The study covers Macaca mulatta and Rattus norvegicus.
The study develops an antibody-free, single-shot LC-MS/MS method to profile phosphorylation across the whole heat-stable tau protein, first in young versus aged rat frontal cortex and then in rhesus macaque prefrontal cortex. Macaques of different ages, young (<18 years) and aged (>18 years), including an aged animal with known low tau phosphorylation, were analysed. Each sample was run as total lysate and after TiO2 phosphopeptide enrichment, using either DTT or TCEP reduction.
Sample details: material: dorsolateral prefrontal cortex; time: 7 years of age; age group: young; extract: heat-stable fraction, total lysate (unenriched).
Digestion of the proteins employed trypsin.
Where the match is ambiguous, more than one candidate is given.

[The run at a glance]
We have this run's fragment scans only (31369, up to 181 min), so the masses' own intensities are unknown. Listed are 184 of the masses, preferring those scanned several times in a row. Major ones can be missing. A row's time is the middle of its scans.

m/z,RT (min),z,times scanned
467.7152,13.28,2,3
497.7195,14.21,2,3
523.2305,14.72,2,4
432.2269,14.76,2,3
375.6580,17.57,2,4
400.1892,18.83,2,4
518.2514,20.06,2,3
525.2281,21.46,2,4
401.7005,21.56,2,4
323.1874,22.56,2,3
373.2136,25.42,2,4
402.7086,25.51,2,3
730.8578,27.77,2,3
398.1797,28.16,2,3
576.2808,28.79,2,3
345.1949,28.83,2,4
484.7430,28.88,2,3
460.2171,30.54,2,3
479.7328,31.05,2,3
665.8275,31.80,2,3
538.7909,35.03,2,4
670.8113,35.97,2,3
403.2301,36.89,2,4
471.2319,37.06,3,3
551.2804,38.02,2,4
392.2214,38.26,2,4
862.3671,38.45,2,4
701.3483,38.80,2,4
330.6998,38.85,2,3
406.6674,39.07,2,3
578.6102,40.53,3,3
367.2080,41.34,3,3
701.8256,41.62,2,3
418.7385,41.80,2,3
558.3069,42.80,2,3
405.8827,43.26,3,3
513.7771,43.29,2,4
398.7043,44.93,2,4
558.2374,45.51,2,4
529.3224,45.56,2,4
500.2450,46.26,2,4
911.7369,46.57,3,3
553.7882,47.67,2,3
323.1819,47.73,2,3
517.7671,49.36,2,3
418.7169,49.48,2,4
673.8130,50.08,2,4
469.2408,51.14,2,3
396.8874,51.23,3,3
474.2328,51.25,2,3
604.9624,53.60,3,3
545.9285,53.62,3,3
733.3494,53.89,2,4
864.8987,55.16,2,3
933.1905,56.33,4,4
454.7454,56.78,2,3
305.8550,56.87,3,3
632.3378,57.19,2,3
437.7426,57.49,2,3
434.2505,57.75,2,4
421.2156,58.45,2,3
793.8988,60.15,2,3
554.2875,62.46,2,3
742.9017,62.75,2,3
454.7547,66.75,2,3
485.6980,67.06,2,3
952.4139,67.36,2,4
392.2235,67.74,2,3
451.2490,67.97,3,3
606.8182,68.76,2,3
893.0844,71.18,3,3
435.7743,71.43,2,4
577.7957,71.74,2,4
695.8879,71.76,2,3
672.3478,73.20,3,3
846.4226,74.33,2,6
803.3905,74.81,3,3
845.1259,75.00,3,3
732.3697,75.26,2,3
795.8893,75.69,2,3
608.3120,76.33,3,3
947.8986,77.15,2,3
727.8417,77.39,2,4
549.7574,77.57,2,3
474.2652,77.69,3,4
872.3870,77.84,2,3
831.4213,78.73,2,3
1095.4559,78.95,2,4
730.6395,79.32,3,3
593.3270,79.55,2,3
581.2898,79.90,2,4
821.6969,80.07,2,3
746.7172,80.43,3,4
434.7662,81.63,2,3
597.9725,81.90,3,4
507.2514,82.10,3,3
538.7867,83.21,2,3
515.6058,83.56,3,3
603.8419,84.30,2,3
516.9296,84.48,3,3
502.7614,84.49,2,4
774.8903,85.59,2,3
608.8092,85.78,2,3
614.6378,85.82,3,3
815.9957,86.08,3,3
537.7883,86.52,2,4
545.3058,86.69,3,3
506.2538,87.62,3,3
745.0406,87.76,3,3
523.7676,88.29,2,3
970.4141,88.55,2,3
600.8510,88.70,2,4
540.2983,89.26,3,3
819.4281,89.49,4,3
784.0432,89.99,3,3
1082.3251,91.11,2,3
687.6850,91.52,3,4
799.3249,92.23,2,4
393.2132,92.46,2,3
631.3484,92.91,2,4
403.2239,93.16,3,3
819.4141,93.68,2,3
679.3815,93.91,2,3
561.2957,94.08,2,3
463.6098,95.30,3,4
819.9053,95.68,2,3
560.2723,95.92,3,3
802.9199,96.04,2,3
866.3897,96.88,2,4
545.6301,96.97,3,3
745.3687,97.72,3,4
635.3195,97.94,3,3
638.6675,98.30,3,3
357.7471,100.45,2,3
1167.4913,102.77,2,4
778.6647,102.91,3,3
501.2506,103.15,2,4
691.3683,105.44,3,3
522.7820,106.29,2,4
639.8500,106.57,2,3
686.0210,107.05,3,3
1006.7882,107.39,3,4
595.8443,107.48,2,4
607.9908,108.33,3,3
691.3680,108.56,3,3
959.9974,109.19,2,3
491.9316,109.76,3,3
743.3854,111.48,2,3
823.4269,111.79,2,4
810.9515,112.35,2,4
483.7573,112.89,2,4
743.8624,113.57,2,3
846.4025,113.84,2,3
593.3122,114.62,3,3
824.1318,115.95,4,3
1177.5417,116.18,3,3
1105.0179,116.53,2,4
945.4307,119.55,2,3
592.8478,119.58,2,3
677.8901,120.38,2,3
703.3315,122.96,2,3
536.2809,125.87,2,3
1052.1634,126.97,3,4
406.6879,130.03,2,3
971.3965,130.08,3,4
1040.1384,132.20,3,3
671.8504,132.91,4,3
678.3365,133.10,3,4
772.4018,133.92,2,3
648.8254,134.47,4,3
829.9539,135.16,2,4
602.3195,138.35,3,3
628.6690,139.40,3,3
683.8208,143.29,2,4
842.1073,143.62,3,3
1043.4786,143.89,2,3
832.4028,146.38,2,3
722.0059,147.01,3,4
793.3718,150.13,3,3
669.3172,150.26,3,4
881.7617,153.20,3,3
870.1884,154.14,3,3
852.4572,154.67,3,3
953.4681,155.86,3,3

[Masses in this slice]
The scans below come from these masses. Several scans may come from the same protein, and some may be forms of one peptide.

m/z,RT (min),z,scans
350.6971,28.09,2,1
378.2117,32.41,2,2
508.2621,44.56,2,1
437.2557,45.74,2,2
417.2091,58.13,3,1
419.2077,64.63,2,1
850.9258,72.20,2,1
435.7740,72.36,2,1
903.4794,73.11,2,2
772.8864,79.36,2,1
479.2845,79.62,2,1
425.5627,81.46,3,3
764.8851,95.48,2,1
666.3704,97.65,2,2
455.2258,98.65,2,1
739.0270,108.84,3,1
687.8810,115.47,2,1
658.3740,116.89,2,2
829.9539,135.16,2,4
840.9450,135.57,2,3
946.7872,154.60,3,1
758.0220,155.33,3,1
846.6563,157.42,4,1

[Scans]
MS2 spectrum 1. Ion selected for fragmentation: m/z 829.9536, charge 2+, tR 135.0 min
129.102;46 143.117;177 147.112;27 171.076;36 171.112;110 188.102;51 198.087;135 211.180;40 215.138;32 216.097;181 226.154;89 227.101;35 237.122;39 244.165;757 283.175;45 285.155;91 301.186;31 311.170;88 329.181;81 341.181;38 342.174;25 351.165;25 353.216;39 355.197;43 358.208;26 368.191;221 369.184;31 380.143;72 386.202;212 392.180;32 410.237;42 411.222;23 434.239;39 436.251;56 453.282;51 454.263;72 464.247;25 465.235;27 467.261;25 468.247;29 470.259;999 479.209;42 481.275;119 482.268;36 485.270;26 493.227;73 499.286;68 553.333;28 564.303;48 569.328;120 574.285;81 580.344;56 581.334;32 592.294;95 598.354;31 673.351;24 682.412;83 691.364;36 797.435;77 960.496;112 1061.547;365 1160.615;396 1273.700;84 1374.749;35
Labelled peaks:
147.112,y1 +K
244.165,y2 +P
470.259,y4 +PE
569.328,y5 +V
682.412,y6 +L
797.435,y7 +D
960.496,y8 +Y
1061.547,y9 +T
1160.615,y10 +V
1273.700,y11 +L
1374.749,y12 +T
171.112,b2 +GI
285.155,b3 +N
386.202,b4 +T
499.286,b5 +L
598.354,b6 +V
129.102,y1-H2O
226.154,y2-H2O
355.197,y3-H2O
368.191,b4-H2O
481.275,b5-H2O
580.344,b6-H2O
143.117,a2
358.208,a4
188.102,int NT-CO
198.087,int NT-H2O
215.138,int TL
216.097,int NT
227.101,int PE
311.170,int INT-H2O
329.181,int INT
380.143,int TYD
392.180,int YDL
479.209,int VTYD
493.227,int TYDL
Likeliest peptide: GINTLVTYDLVPEPK, firm, 99%
Source protein: Cytochrome c oxidase subunit 5A, mitochondrial (COX5A, Q53CF8)

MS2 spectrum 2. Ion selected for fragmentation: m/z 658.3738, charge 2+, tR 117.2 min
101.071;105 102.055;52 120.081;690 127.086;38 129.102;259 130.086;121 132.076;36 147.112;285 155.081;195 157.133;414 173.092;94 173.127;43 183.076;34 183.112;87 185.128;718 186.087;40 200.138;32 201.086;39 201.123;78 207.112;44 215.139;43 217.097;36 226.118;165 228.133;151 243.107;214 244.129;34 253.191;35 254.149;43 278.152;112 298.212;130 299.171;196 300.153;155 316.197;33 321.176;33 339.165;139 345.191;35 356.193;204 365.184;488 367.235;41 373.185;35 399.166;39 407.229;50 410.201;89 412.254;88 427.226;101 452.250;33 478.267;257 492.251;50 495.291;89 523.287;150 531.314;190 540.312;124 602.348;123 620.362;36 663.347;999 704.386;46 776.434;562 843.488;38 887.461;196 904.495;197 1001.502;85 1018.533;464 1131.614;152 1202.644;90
Labelled peaks:
147.112,y1 +K
278.152,y2 +M
365.184,y3 +S
478.267,y4 +I
663.347,y6 +GQ
776.434,y7 +I
904.495,y8 +Q
1018.533,y9 +N
1131.614,y10 +L
1202.644,y11 +A
185.128,b2 +LA
298.212,b3 +L
412.254,b4 +N
540.312,b5 +Q
129.102,y1-H2O
130.086,y1-NH3
887.461,y8-NH3
1001.502,y9-NH3
523.287,b5-NH3
157.133,a2
173.127,int IS-CO
183.112,int IS-H2O
186.087,int GQ
200.138,int LN-CO
201.123,int IS
228.133,int LN
243.107,int NQ
299.171,int ALN
356.193,int LNQ
427.226,int ALNQ
101.071,Q immonium
Likeliest peptide: LALNQIGQISMK, firm, 99%
Source protein: Ribosome-recycling factor, mitochondrial (MRRF, F6S9C1)

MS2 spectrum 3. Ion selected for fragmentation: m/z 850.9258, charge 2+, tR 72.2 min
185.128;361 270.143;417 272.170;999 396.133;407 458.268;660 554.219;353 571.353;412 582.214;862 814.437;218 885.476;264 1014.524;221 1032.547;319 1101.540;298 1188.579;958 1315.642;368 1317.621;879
Labelled peaks:
272.170,y2 +PR
458.268,y4 +SV
571.353,y5 +I
814.437,y7 +QD
885.476,y8 +A
1014.524,y9 +E
1101.540,y10 +S
1188.579,y11 +S
1317.621,y12 +E
185.128,b2 +LA
Likeliest peptide: LAAQESSEAQDISVPR, firm, 99%
Source protein: WASH complex subunit FAM21A (FAM21A, H9Z8S6)

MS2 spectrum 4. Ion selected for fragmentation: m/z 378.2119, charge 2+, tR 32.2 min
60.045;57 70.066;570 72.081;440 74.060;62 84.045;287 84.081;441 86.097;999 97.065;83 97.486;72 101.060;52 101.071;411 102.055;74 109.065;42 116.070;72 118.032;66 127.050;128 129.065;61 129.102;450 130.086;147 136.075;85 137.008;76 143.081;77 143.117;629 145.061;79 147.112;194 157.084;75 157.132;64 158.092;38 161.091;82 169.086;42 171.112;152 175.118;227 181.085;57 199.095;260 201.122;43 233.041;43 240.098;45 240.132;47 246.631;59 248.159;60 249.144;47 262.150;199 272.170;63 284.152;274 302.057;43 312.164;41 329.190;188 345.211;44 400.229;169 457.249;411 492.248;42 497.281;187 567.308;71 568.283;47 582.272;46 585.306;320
Labelled peaks:
175.118,y1 +R
272.170,y2 +P
329.190,y3 +G
400.229,y4 +A
457.249,y5 +G
585.306,y6 +Q
171.112,b2 +GL
158.092,y1-NH3
312.164,y3-NH3
568.283,y6-NH3
143.117,a2
129.065,int GA
70.066,P immonium
84.045,Q-NH3 immonium
86.097,L/I immonium
101.071,Q immonium
Likeliest peptide: GLQGAGPR, firm, 99%
Source protein: Neuronal pentraxin receptor (NPTXR, H9FS44)

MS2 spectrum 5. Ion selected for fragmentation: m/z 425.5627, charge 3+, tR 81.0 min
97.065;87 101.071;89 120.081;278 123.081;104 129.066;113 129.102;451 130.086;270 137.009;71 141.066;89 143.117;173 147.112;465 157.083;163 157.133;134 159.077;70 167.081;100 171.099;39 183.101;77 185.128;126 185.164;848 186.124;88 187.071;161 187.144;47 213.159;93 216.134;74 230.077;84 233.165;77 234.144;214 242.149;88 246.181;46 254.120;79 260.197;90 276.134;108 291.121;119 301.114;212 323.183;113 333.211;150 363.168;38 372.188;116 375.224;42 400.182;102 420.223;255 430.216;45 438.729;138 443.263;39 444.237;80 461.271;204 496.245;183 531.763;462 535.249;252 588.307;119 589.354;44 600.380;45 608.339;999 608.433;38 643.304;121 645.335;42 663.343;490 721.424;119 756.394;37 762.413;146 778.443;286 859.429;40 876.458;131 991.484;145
Labelled peaks:
147.112,y1 +K
234.144,y2 +S
420.223,y3 +W
535.249,y4 +D
663.343,y5 +K
762.413,y6 +V
876.458,y7 +N
438.729,y7 2+
991.484,y8 +D
496.245,y8 2+
531.763,y9 2+ +A
588.307,y10 2+ +I
213.159,b2 +VI
129.102,y1-H2O
130.086,y1-NH3
216.134,y2-H2O
645.335,y5-H2O
859.429,y7-NH3
430.216,y7-NH3 2+
185.164,a2
157.133,int IA-CO
159.077,int AD-CO
185.128,int IA
187.071,int AD
230.077,int DN
301.114,int ADN
400.182,int ADNV
Likeliest peptide: VIADNVKDWSK, firm, 99%
Source protein: Triosephosphate isomerase (TPI1, P15426)

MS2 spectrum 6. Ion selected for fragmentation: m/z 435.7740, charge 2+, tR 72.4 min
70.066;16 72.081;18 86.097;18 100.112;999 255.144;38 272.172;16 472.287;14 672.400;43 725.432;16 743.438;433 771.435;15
Labelled peaks:
70.066,P immonium
72.081,V immonium
Likeliest peptide: TVVPKAQK, tentative, 60%; another sequence or form, tentative, 40%
Source protein: Protein 4.1 (EGK_00472, G7MI09), if the peptide is right

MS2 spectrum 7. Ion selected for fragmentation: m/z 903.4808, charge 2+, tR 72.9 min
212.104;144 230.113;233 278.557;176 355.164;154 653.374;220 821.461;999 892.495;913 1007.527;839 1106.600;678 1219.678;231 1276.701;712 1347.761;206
Labelled peaks:
653.374,y7
821.461,y9 +PA
892.495,y10 +A
1007.527,y11 +D
1106.600,y12 +V
1219.678,y13 +L
1276.701,y14 +G
230.113,b2 +QT
212.104,b2-H2O
355.164,b4-NH3
Likeliest peptide: QTAASAGLVDAPAPAPAAAR, good, 90%
Source protein: Synapsin-2 (SYN2, F6TA37)

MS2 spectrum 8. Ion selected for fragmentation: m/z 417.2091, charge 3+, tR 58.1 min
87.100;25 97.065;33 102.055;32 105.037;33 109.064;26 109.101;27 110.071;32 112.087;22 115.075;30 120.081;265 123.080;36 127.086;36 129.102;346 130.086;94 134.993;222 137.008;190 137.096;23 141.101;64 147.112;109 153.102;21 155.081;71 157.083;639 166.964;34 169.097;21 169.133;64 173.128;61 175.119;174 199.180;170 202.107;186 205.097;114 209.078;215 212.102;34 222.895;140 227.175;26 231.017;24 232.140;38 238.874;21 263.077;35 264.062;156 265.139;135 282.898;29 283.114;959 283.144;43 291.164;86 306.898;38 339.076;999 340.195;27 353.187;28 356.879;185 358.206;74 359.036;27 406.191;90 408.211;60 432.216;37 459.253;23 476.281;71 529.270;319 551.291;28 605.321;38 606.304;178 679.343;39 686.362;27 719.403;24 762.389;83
Labelled peaks: nothing assigned
Likeliest peptide: none found

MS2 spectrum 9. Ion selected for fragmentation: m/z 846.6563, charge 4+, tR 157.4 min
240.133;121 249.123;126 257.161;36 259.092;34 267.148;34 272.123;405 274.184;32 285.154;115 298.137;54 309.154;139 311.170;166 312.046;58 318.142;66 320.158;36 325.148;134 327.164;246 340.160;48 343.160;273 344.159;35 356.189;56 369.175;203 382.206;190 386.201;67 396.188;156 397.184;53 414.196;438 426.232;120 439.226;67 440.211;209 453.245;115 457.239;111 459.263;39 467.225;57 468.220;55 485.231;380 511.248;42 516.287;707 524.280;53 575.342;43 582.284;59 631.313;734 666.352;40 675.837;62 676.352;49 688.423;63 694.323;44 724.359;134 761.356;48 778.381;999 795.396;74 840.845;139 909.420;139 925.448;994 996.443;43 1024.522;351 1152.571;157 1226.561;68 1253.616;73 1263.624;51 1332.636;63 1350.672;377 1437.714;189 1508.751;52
Labelled peaks:
274.184,y2 +VR
459.263,y4 +AN
516.287,y5 +G
631.313,y6 +D
778.381,y7 +F
925.448,y8 +F
1024.522,y9 +V
1152.571,y10 +Q
1253.616,y11 +T
1350.672,y12 +P
675.837,y12 2+
1437.714,y13 +S
1508.751,y14 +A
257.161,y2-NH3
761.356,y7-NH3
325.148,b4-NH3
396.188,b5-NH3
240.133,int APA
249.123,int FT
285.154,int ANV
309.154,int PTQ-H2O
311.170,int APAA
320.158,int TFA
327.164,int PTQ
414.196,int SPTQ
426.232,int PTQV
467.225,int FTFA
Likeliest peptide: AQAAASPAPAAGP(+15.99)GQMSFTFASPTQVFFDGANVR, tentative, 60%; AQAAASPAPAAGPGQM(+15.99)SFTFASPTQVFFDGANVR, speculative, 20%; another sequence or form, speculative, 20%
The doubt is over which residue is modified.
Source protein: ATP synthase F(1) complex subunit delta, mitochondrial (Atp5f1d, P35434, Rattus norvegicus), if the peptide is right

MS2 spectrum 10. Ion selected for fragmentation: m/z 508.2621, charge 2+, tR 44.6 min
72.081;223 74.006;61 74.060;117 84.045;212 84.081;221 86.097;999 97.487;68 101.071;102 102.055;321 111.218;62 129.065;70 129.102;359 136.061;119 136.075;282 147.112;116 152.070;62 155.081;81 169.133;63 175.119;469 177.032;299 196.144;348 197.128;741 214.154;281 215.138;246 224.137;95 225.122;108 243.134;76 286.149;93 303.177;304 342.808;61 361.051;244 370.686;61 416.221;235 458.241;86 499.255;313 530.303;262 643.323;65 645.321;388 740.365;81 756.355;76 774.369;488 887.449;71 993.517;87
Labelled peaks:
175.119,y1 +R
303.177,y2 +Q
530.303,y4 +NI
645.321,y5 +D
774.369,y6 +E
887.449,y7 +L
286.149,y2-NH3
756.355,y6-H2O
224.137,b2-H2O
225.122,b2-NH3
101.071,a1
214.154,a2
499.255,p-H2O 2+
215.138,int LE-CO
243.134,int LE
84.045,E-H2O immonium
86.097,L/I immonium
102.055,E immonium
Likeliest peptide: QLEDNIQR, firm, 99%
Source protein: PALM2 and AKAP2 fusion (PALM2AKAP2, F7C0F7)

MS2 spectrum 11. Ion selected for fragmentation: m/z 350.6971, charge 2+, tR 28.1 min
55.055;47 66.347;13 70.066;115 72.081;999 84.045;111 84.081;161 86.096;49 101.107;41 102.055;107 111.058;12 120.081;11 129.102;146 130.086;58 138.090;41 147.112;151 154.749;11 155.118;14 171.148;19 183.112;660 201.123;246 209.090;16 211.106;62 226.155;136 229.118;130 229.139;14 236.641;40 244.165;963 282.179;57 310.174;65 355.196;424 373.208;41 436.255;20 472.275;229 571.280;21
Labelled peaks:
70.066,P immonium
Likeliest peptide: TGPGRGR, tentative, 40%; another sequence or form, tentative, 60%
Source protein: Histone acetyltransferase KAT6A (Kat6a, Q5TKR9, Rattus norvegicus), if the peptide is right

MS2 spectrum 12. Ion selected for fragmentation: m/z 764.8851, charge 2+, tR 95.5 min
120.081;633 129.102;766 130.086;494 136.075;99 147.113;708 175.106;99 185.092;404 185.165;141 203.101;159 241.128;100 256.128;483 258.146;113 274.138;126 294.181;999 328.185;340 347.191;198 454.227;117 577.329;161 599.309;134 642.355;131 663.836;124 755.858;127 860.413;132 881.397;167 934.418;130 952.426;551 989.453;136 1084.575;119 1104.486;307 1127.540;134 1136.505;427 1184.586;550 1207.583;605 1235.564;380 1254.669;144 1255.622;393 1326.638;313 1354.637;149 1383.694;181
Labelled peaks: nothing assigned
Likeliest peptide: no peptide assigned

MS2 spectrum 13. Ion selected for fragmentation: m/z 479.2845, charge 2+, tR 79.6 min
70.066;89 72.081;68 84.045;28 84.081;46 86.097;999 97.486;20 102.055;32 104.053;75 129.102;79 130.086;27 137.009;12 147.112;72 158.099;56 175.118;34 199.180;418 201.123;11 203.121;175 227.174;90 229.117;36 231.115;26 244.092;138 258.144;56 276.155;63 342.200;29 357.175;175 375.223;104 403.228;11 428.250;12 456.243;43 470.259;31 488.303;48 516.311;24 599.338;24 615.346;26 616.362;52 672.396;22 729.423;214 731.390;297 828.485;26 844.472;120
Labelled peaks:
147.112,y1 +K
276.155,y2 +E
375.223,y3 +V
488.303,y4 +I
616.362,y5 +Q
731.390,y6 +D
844.472,y7 +L
227.174,b2 +LL
342.200,b3 +D
470.259,b4 +Q
129.102,y1-H2O
130.086,y1-NH3
258.144,y2-H2O
599.338,y5-NH3
199.180,a2
201.123,int LD-CO
229.117,int LD
244.092,int DQ
357.175,int LDQ
456.243,int DQIV
72.081,V immonium
84.045,E-H2O immonium
84.081,K-NH3 immonium
86.097,L/I immonium
102.055,E immonium
Likeliest peptide: LLDQIVEK, firm, 99%
Source protein: Far upstream element-binding protein 1 (FUBP1, F7HB82)
Likely also present: MVGGVLVER (2+, m/z 480.27): y1 175.118, b2 231.115, y3 403.228, y4 516.311, y6 672.396, y7 729.423, y8 828.485

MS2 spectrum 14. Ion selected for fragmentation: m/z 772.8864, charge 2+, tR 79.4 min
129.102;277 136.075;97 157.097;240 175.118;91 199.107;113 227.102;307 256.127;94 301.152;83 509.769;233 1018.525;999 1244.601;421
Labelled peaks:
175.118,y1 +R
1018.525,y10
509.769,y10 2+
157.097,b2 +GV
301.152,b4 +GS
129.102,a2
199.107,int PT
227.102,int PE
256.127,int GPT
136.075,Y immonium
Likeliest peptide: GVGSPEPGPTASYLGR, good, 90%
Source protein: Palmitoyltransferase (ZDHHC5, G7ND99)

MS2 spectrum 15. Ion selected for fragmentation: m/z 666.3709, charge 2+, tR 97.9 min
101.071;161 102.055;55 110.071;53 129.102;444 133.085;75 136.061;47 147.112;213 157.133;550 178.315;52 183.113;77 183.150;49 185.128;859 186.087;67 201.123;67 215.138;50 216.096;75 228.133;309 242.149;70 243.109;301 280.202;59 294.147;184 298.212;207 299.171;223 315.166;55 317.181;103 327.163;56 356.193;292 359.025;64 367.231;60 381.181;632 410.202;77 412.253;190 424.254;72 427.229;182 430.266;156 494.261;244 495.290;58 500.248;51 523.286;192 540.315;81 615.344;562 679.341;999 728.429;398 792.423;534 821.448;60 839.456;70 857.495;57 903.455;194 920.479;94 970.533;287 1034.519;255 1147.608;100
Against scan 2, the neutral mass is about 15.99 Da heavier. The peaks in common include that scan's b2, b3, b4, b5 and y1. Moved by the same mass: scan 2's y2 to 294.147, y3 to 381.181, y4 to 494.261, y6 to 679.341, y7 to 792.423.
Labelled peaks:
147.112,y1 +K
294.147,y2 +M(+15.99)
381.181,y3 +S
494.261,y4 +I
679.341,y6 +GQ
792.423,y7 +I
920.479,y8 +Q
1034.519,y9 +N
1147.608,y10 +L
185.128,b2 +LA
298.212,b3 +L
412.253,b4 +N
540.315,b5 +Q
129.102,y1-H2O
317.181,y3-CH4SO
430.266,y4-CH4SO
615.344,y6-CH4SO
728.429,y7-CH4SO
903.455,y8-NH3
970.533,y9-CH4SO
280.202,b3-H2O
523.286,b5-NH3
821.448,b8-NH3
157.133,a2
183.113,int IS-H2O
186.087,int GQ
201.123,int IS
228.133,int LN
242.149,int QI
243.109,int NQ
299.171,int ALN
356.193,int LNQ
427.229,int ALNQ
101.071,Q immonium
Likeliest peptide: LALNQIGQISM(+15.99)K, firm, 99%
Source protein: Ribosome-recycling factor, mitochondrial (MRRF, F6S9C1)

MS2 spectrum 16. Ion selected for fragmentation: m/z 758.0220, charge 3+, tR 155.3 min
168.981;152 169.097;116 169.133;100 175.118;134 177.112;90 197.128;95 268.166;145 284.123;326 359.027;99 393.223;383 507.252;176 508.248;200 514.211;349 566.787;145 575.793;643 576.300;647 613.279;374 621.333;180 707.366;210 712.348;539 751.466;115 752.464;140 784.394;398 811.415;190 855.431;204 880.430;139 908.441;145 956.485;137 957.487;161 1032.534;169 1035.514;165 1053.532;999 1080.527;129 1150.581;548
Labelled peaks:
175.118,y1 +R
393.223,y3 +FA
508.248,y4 +D
621.333,y5 +I
784.394,y6 +Y
855.431,y7 +A
956.485,y8 +T
1053.532,y9 +P
1150.581,y10 +P
575.793,y10 2+
197.128,b2 +VP
268.166,b3 +A
1035.514,y9-H2O
566.787,y10-H2O 2+
169.133,a2
169.097,int PA
284.123,int PAD
576.300,y10 2+ isotope
957.487,y8 isotope
Likeliest peptide: VPADT(+79.97)EVVC(+57.02)APPTAYIDFAR, good, 85%; another sequence or form, speculative, 15%
Source protein: Triosephosphate isomerase (TPI1, P15426)

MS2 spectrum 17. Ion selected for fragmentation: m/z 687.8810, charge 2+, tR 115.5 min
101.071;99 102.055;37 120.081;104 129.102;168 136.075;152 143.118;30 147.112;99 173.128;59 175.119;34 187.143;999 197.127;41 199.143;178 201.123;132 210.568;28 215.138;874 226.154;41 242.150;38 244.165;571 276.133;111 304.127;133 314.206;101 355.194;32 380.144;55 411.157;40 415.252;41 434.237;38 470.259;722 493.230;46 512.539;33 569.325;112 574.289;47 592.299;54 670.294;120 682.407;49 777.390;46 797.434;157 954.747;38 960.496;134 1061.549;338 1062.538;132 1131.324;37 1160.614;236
Relative to scan 1, the neutral mass is about 284.15 Da lighter. Recurring here: scan 1's y2, y4, y5, y6, y7, y8, y9 and y10. Shifted by that mass: that scan's b5 to 215.138 (b2 here), b6 to 314.206 (b3 here).
Labelled peaks:
147.112,y1 +K
244.165,y2 +P
470.259,y4 +PE
569.325,y5 +V
682.407,y6 +L
797.434,y7 +D
960.496,y8 +Y
1061.549,y9 +T
1160.614,y10 +V
215.138,b2 +TL
314.206,b3 +V
415.252,b4 +T
129.102,y1-H2O
226.154,y2-H2O
355.194,y3-H2O
197.127,b2-H2O
187.143,a2
173.128,int VT-CO
201.123,int VT
380.144,int TYD
493.230,int TYDL
102.055,E immonium
136.075,Y immonium
Likeliest peptide: TLVTYDLVPEPK, firm, 99%
Source protein: Cytochrome c oxidase subunit 5A, mitochondrial (COX5A, Q53CF8)

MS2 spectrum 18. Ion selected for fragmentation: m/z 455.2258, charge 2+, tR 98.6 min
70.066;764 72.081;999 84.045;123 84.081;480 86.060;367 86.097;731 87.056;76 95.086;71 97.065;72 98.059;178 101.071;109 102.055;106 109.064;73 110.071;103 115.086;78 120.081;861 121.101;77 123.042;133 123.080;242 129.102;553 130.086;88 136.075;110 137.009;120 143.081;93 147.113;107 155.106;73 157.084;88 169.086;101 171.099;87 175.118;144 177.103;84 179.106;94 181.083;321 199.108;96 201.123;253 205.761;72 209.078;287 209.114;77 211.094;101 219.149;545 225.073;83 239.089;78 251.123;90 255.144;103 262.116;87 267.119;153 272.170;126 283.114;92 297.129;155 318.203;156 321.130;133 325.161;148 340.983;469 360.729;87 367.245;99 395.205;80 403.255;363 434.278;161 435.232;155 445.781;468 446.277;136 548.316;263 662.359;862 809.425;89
Labelled peaks: nothing assigned
Likeliest peptide: none found

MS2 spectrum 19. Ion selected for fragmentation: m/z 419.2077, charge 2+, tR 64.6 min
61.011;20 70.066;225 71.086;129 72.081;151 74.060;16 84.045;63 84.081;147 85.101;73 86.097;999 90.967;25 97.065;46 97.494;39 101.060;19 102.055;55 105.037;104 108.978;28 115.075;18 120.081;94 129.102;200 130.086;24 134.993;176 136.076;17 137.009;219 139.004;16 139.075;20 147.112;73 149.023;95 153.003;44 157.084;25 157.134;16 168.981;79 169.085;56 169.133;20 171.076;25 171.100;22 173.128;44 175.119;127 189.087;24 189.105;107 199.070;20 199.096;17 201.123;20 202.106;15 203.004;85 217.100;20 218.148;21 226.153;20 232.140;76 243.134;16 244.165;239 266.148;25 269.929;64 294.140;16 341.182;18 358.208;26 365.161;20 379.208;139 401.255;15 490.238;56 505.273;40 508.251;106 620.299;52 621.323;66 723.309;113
Labelled peaks:
175.119,y1 +R
232.140,y2 +G
379.208,y3 +F
508.251,y4 +E
490.238,y4-H2O
199.070,b2-H2O
102.055,a1
189.087,a2
84.045,E-H2O immonium
86.097,L/I immonium
120.081,F immonium
Likeliest peptide: ESLEFGR, firm, 99%
Source protein: WASH complex subunit FAM21A (FAM21A, H9Z8S6)

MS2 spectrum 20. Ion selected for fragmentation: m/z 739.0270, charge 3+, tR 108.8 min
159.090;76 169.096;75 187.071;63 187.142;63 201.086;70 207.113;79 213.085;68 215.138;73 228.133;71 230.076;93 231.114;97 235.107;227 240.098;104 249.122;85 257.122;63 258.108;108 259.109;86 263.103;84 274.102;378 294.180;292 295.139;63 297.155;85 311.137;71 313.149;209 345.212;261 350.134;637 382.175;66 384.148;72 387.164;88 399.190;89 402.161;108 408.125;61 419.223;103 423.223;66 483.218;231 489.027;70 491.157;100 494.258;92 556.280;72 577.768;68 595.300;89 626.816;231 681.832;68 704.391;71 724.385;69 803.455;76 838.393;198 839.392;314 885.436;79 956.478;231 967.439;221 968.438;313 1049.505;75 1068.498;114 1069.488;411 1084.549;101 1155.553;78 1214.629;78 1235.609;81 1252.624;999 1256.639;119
Labelled peaks:
419.223,y4
556.280,y5 +H
885.436,y8 +DTL
956.478,y9 +A
1252.624,y12 +PAQ
626.816,y12 2+
274.102,b3 +SGE
402.161,b5 +AG
1235.609,y12-NH3
384.148,b5-H2O
483.218,b6-H2O
228.133,int AGV
240.098,int GEA-H2O
258.108,int GEA
297.155,int PAQ
350.134,int SFD
Likeliest peptide: SGEAGVSFDLPAQADTLHSANK, good, 90%
Source protein: WASH complex subunit FAM21A (FAM21A, H9Z8S6)

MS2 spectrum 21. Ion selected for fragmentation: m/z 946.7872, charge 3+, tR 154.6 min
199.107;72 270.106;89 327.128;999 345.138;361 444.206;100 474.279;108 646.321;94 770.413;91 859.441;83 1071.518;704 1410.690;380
Labelled peaks:
474.279,y3 +WLR
646.321,y5 +GD
859.441,y7 +NV
1071.518,y9 +PD
1410.690,y12 +PEI
345.138,b4
444.206,b5 +V
270.106,b3-H2O
327.128,b4-H2O
199.107,int TP
Likeliest peptide: (+42.01)-ASSGVPVSAAGSANETPEIPDNVGDWLR, good, 90%
Source protein: Mitochondrial import receptor subunit TOM6 homolog (TOMM6, H9FNC3)

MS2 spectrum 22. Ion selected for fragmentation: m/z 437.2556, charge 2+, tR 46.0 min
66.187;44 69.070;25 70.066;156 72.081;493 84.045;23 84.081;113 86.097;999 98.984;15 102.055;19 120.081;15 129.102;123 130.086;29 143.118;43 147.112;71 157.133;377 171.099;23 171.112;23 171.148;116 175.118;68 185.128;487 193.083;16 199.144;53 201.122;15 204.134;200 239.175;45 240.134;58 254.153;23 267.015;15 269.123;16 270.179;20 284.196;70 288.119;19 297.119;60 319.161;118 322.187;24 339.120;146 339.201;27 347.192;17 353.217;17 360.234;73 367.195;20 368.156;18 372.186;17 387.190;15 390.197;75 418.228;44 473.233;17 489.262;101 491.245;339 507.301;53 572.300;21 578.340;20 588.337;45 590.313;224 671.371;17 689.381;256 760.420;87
Labelled peaks:
147.112,y1 +K
204.134,y2 +G
319.161,y3 +D
390.197,y4 +A
491.245,y5 +T
590.313,y6 +V
689.381,y7 +V
760.420,y8 +A
185.128,b2 +IA
284.196,b3 +V
129.102,y1-H2O
130.086,y1-NH3
372.186,y4-H2O
473.233,y5-H2O
572.300,y6-H2O
671.371,y7-H2O
157.133,a2
143.118,int AV-CO
171.112,int AV
171.148,int VV-CO
199.144,int VV
201.122,int VT
270.179,int AVV
288.119,int TAD
72.081,V immonium
84.081,K-NH3 immonium
86.097,L/I immonium
Likeliest peptide: IAVVTADGK, firm, 99%
Source protein: Ribosome-recycling factor, mitochondrial (MRRF, F6S9C1)
Likely also present: EGVVAAAEK (2+, m/z 437.24): y3 347.192, y4 418.228, y5 489.262, y6 588.337

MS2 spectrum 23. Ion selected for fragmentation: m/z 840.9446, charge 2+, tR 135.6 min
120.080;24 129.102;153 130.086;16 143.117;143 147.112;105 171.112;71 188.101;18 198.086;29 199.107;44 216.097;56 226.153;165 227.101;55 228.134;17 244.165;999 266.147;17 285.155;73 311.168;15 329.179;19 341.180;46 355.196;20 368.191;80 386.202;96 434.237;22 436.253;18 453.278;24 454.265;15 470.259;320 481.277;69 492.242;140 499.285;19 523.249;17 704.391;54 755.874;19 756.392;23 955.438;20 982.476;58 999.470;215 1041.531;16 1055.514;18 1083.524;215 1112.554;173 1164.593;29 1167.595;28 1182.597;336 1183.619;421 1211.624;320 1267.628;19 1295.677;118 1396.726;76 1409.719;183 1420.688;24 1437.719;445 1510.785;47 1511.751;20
Compared with scan 1, this peptide measures about 21.98 Da heavier. Recurring here: scan 1's b2, b3, b4, b5, y1, y2 and y4. Shifted by that mass: that scan's y8 to 982.476, y9 to 1083.524, y10 to 1182.597, y11 to 1295.677, y12 to 1396.726.
Labelled peaks:
147.112,y1 +K
244.165,y2 +P
470.259,y4 +PE
982.476,y8
1083.524,y9 +T
1182.597,y10 +V
1295.677,y11 +L
1396.726,y12 +T
171.112,b2 +GI
285.155,b3 +N
386.202,b4 +T
499.285,b5 +L
999.470,b9
1112.554,b10 +L
1211.624,b11 +V
1437.719,b13 +PE
129.102,y1-H2O
130.086,y1-NH3
226.153,y2-H2O
355.196,y3-H2O
1164.593,y10-H2O
368.191,b4-H2O
481.277,b5-H2O
1420.688,b13-NH3
143.117,a2
1409.719,a13
188.101,int NT-CO
198.086,int NT-H2O
199.107,int PE-CO
216.097,int NT
227.101,int PE
228.134,int IN
311.168,int INT-H2O
329.179,int INT
Likeliest peptide: GINTLVTYDLVPEPK, carrying a sodium ion in place of a proton (+21.982 Da) at an undetermined site, good, 90%
Source protein: Cytochrome c oxidase subunit 5A, mitochondrial (COX5A, Q53CF8)

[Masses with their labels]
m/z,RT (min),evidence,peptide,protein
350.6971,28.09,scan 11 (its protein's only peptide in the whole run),TGPGRGR (only a guess),"Kat6a, if the peptide is right (rests on one peptide)"
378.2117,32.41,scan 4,GLQGAGPR,NPTXR
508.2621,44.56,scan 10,QLEDNIQR,PALM2AKAP2
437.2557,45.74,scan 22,IAVVTADGK,MRRF
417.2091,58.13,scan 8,unassigned,-
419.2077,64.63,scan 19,ESLEFGR,FAM21A
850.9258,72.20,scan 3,LAAQESSEAQDISVPR,FAM21A
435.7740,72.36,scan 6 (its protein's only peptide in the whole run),TVVPKAQK (uncertain),"Protein 4.1 (G7MI09), if the peptide is right (rests on one peptide)"
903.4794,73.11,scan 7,QTAASAGLVDAPAPAPAAAR,SYN2
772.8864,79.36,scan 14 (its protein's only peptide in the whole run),GVGSPEPGPTASYLGR,ZDHHC5 (rests on one peptide)
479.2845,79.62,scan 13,LLDQIVEK,FUBP1
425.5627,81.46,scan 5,VIADNVKDWSK,TPI1
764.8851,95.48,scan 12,unassigned,-
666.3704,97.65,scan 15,LALNQIGQISM(+15.99)K,MRRF
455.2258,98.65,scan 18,unassigned,-
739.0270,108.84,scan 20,SGEAGVSFDLPAQADTLHSANK,FAM21A
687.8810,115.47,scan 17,TLVTYDLVPEPK,COX5A
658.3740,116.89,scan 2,LALNQIGQISMK,MRRF
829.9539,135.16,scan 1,GINTLVTYDLVPEPK,COX5A
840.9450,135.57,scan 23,"GINTLVTYDLVPEPK and a sodium ion in place of a proton (+21.982 Da), position not fixed by the fragments",COX5A
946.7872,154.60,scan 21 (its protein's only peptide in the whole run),(+42.01)-ASSGVPVSAAGSANETPEIPDNVGDWLR,TOMM6 (rests on one peptide)
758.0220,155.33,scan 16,VPADT(+79.97)EVVC(+57.02)APPTAYIDFAR,TPI1
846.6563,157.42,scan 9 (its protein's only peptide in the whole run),AQAAASPAPAAGP(+15.99)GQMSFTFASPTQVFFDGANVR (uncertain),"Atp5f1d, if the peptide is right (rests on one peptide)"

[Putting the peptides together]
- Scans 1, 17 and 23: 2 peptides of Cytochrome c oxidase subunit 5A, mitochondrial (COX5A, Q53CF8). These scans cover residues 73-87 of its 150 residues.
- Scans 2, 15 and 22: 2 peptides of Ribosome-recycling factor, mitochondrial (MRRF, F6S9C1). These scans cover residues 193-213 of its 336 residues.
- Scans 3, 19 and 20: 3 peptides of WASH complex subunit FAM21A (FAM21A, H9Z8S6). These scans cover residues 749-755, 1006-1027 and 1046-1061 of its 1335 residues.
- Scans 5 and 16: 2 peptides of Triosephosphate isomerase (TPI1, P15426). These scans cover residues 34-53 and 150-160 of its 249 residues.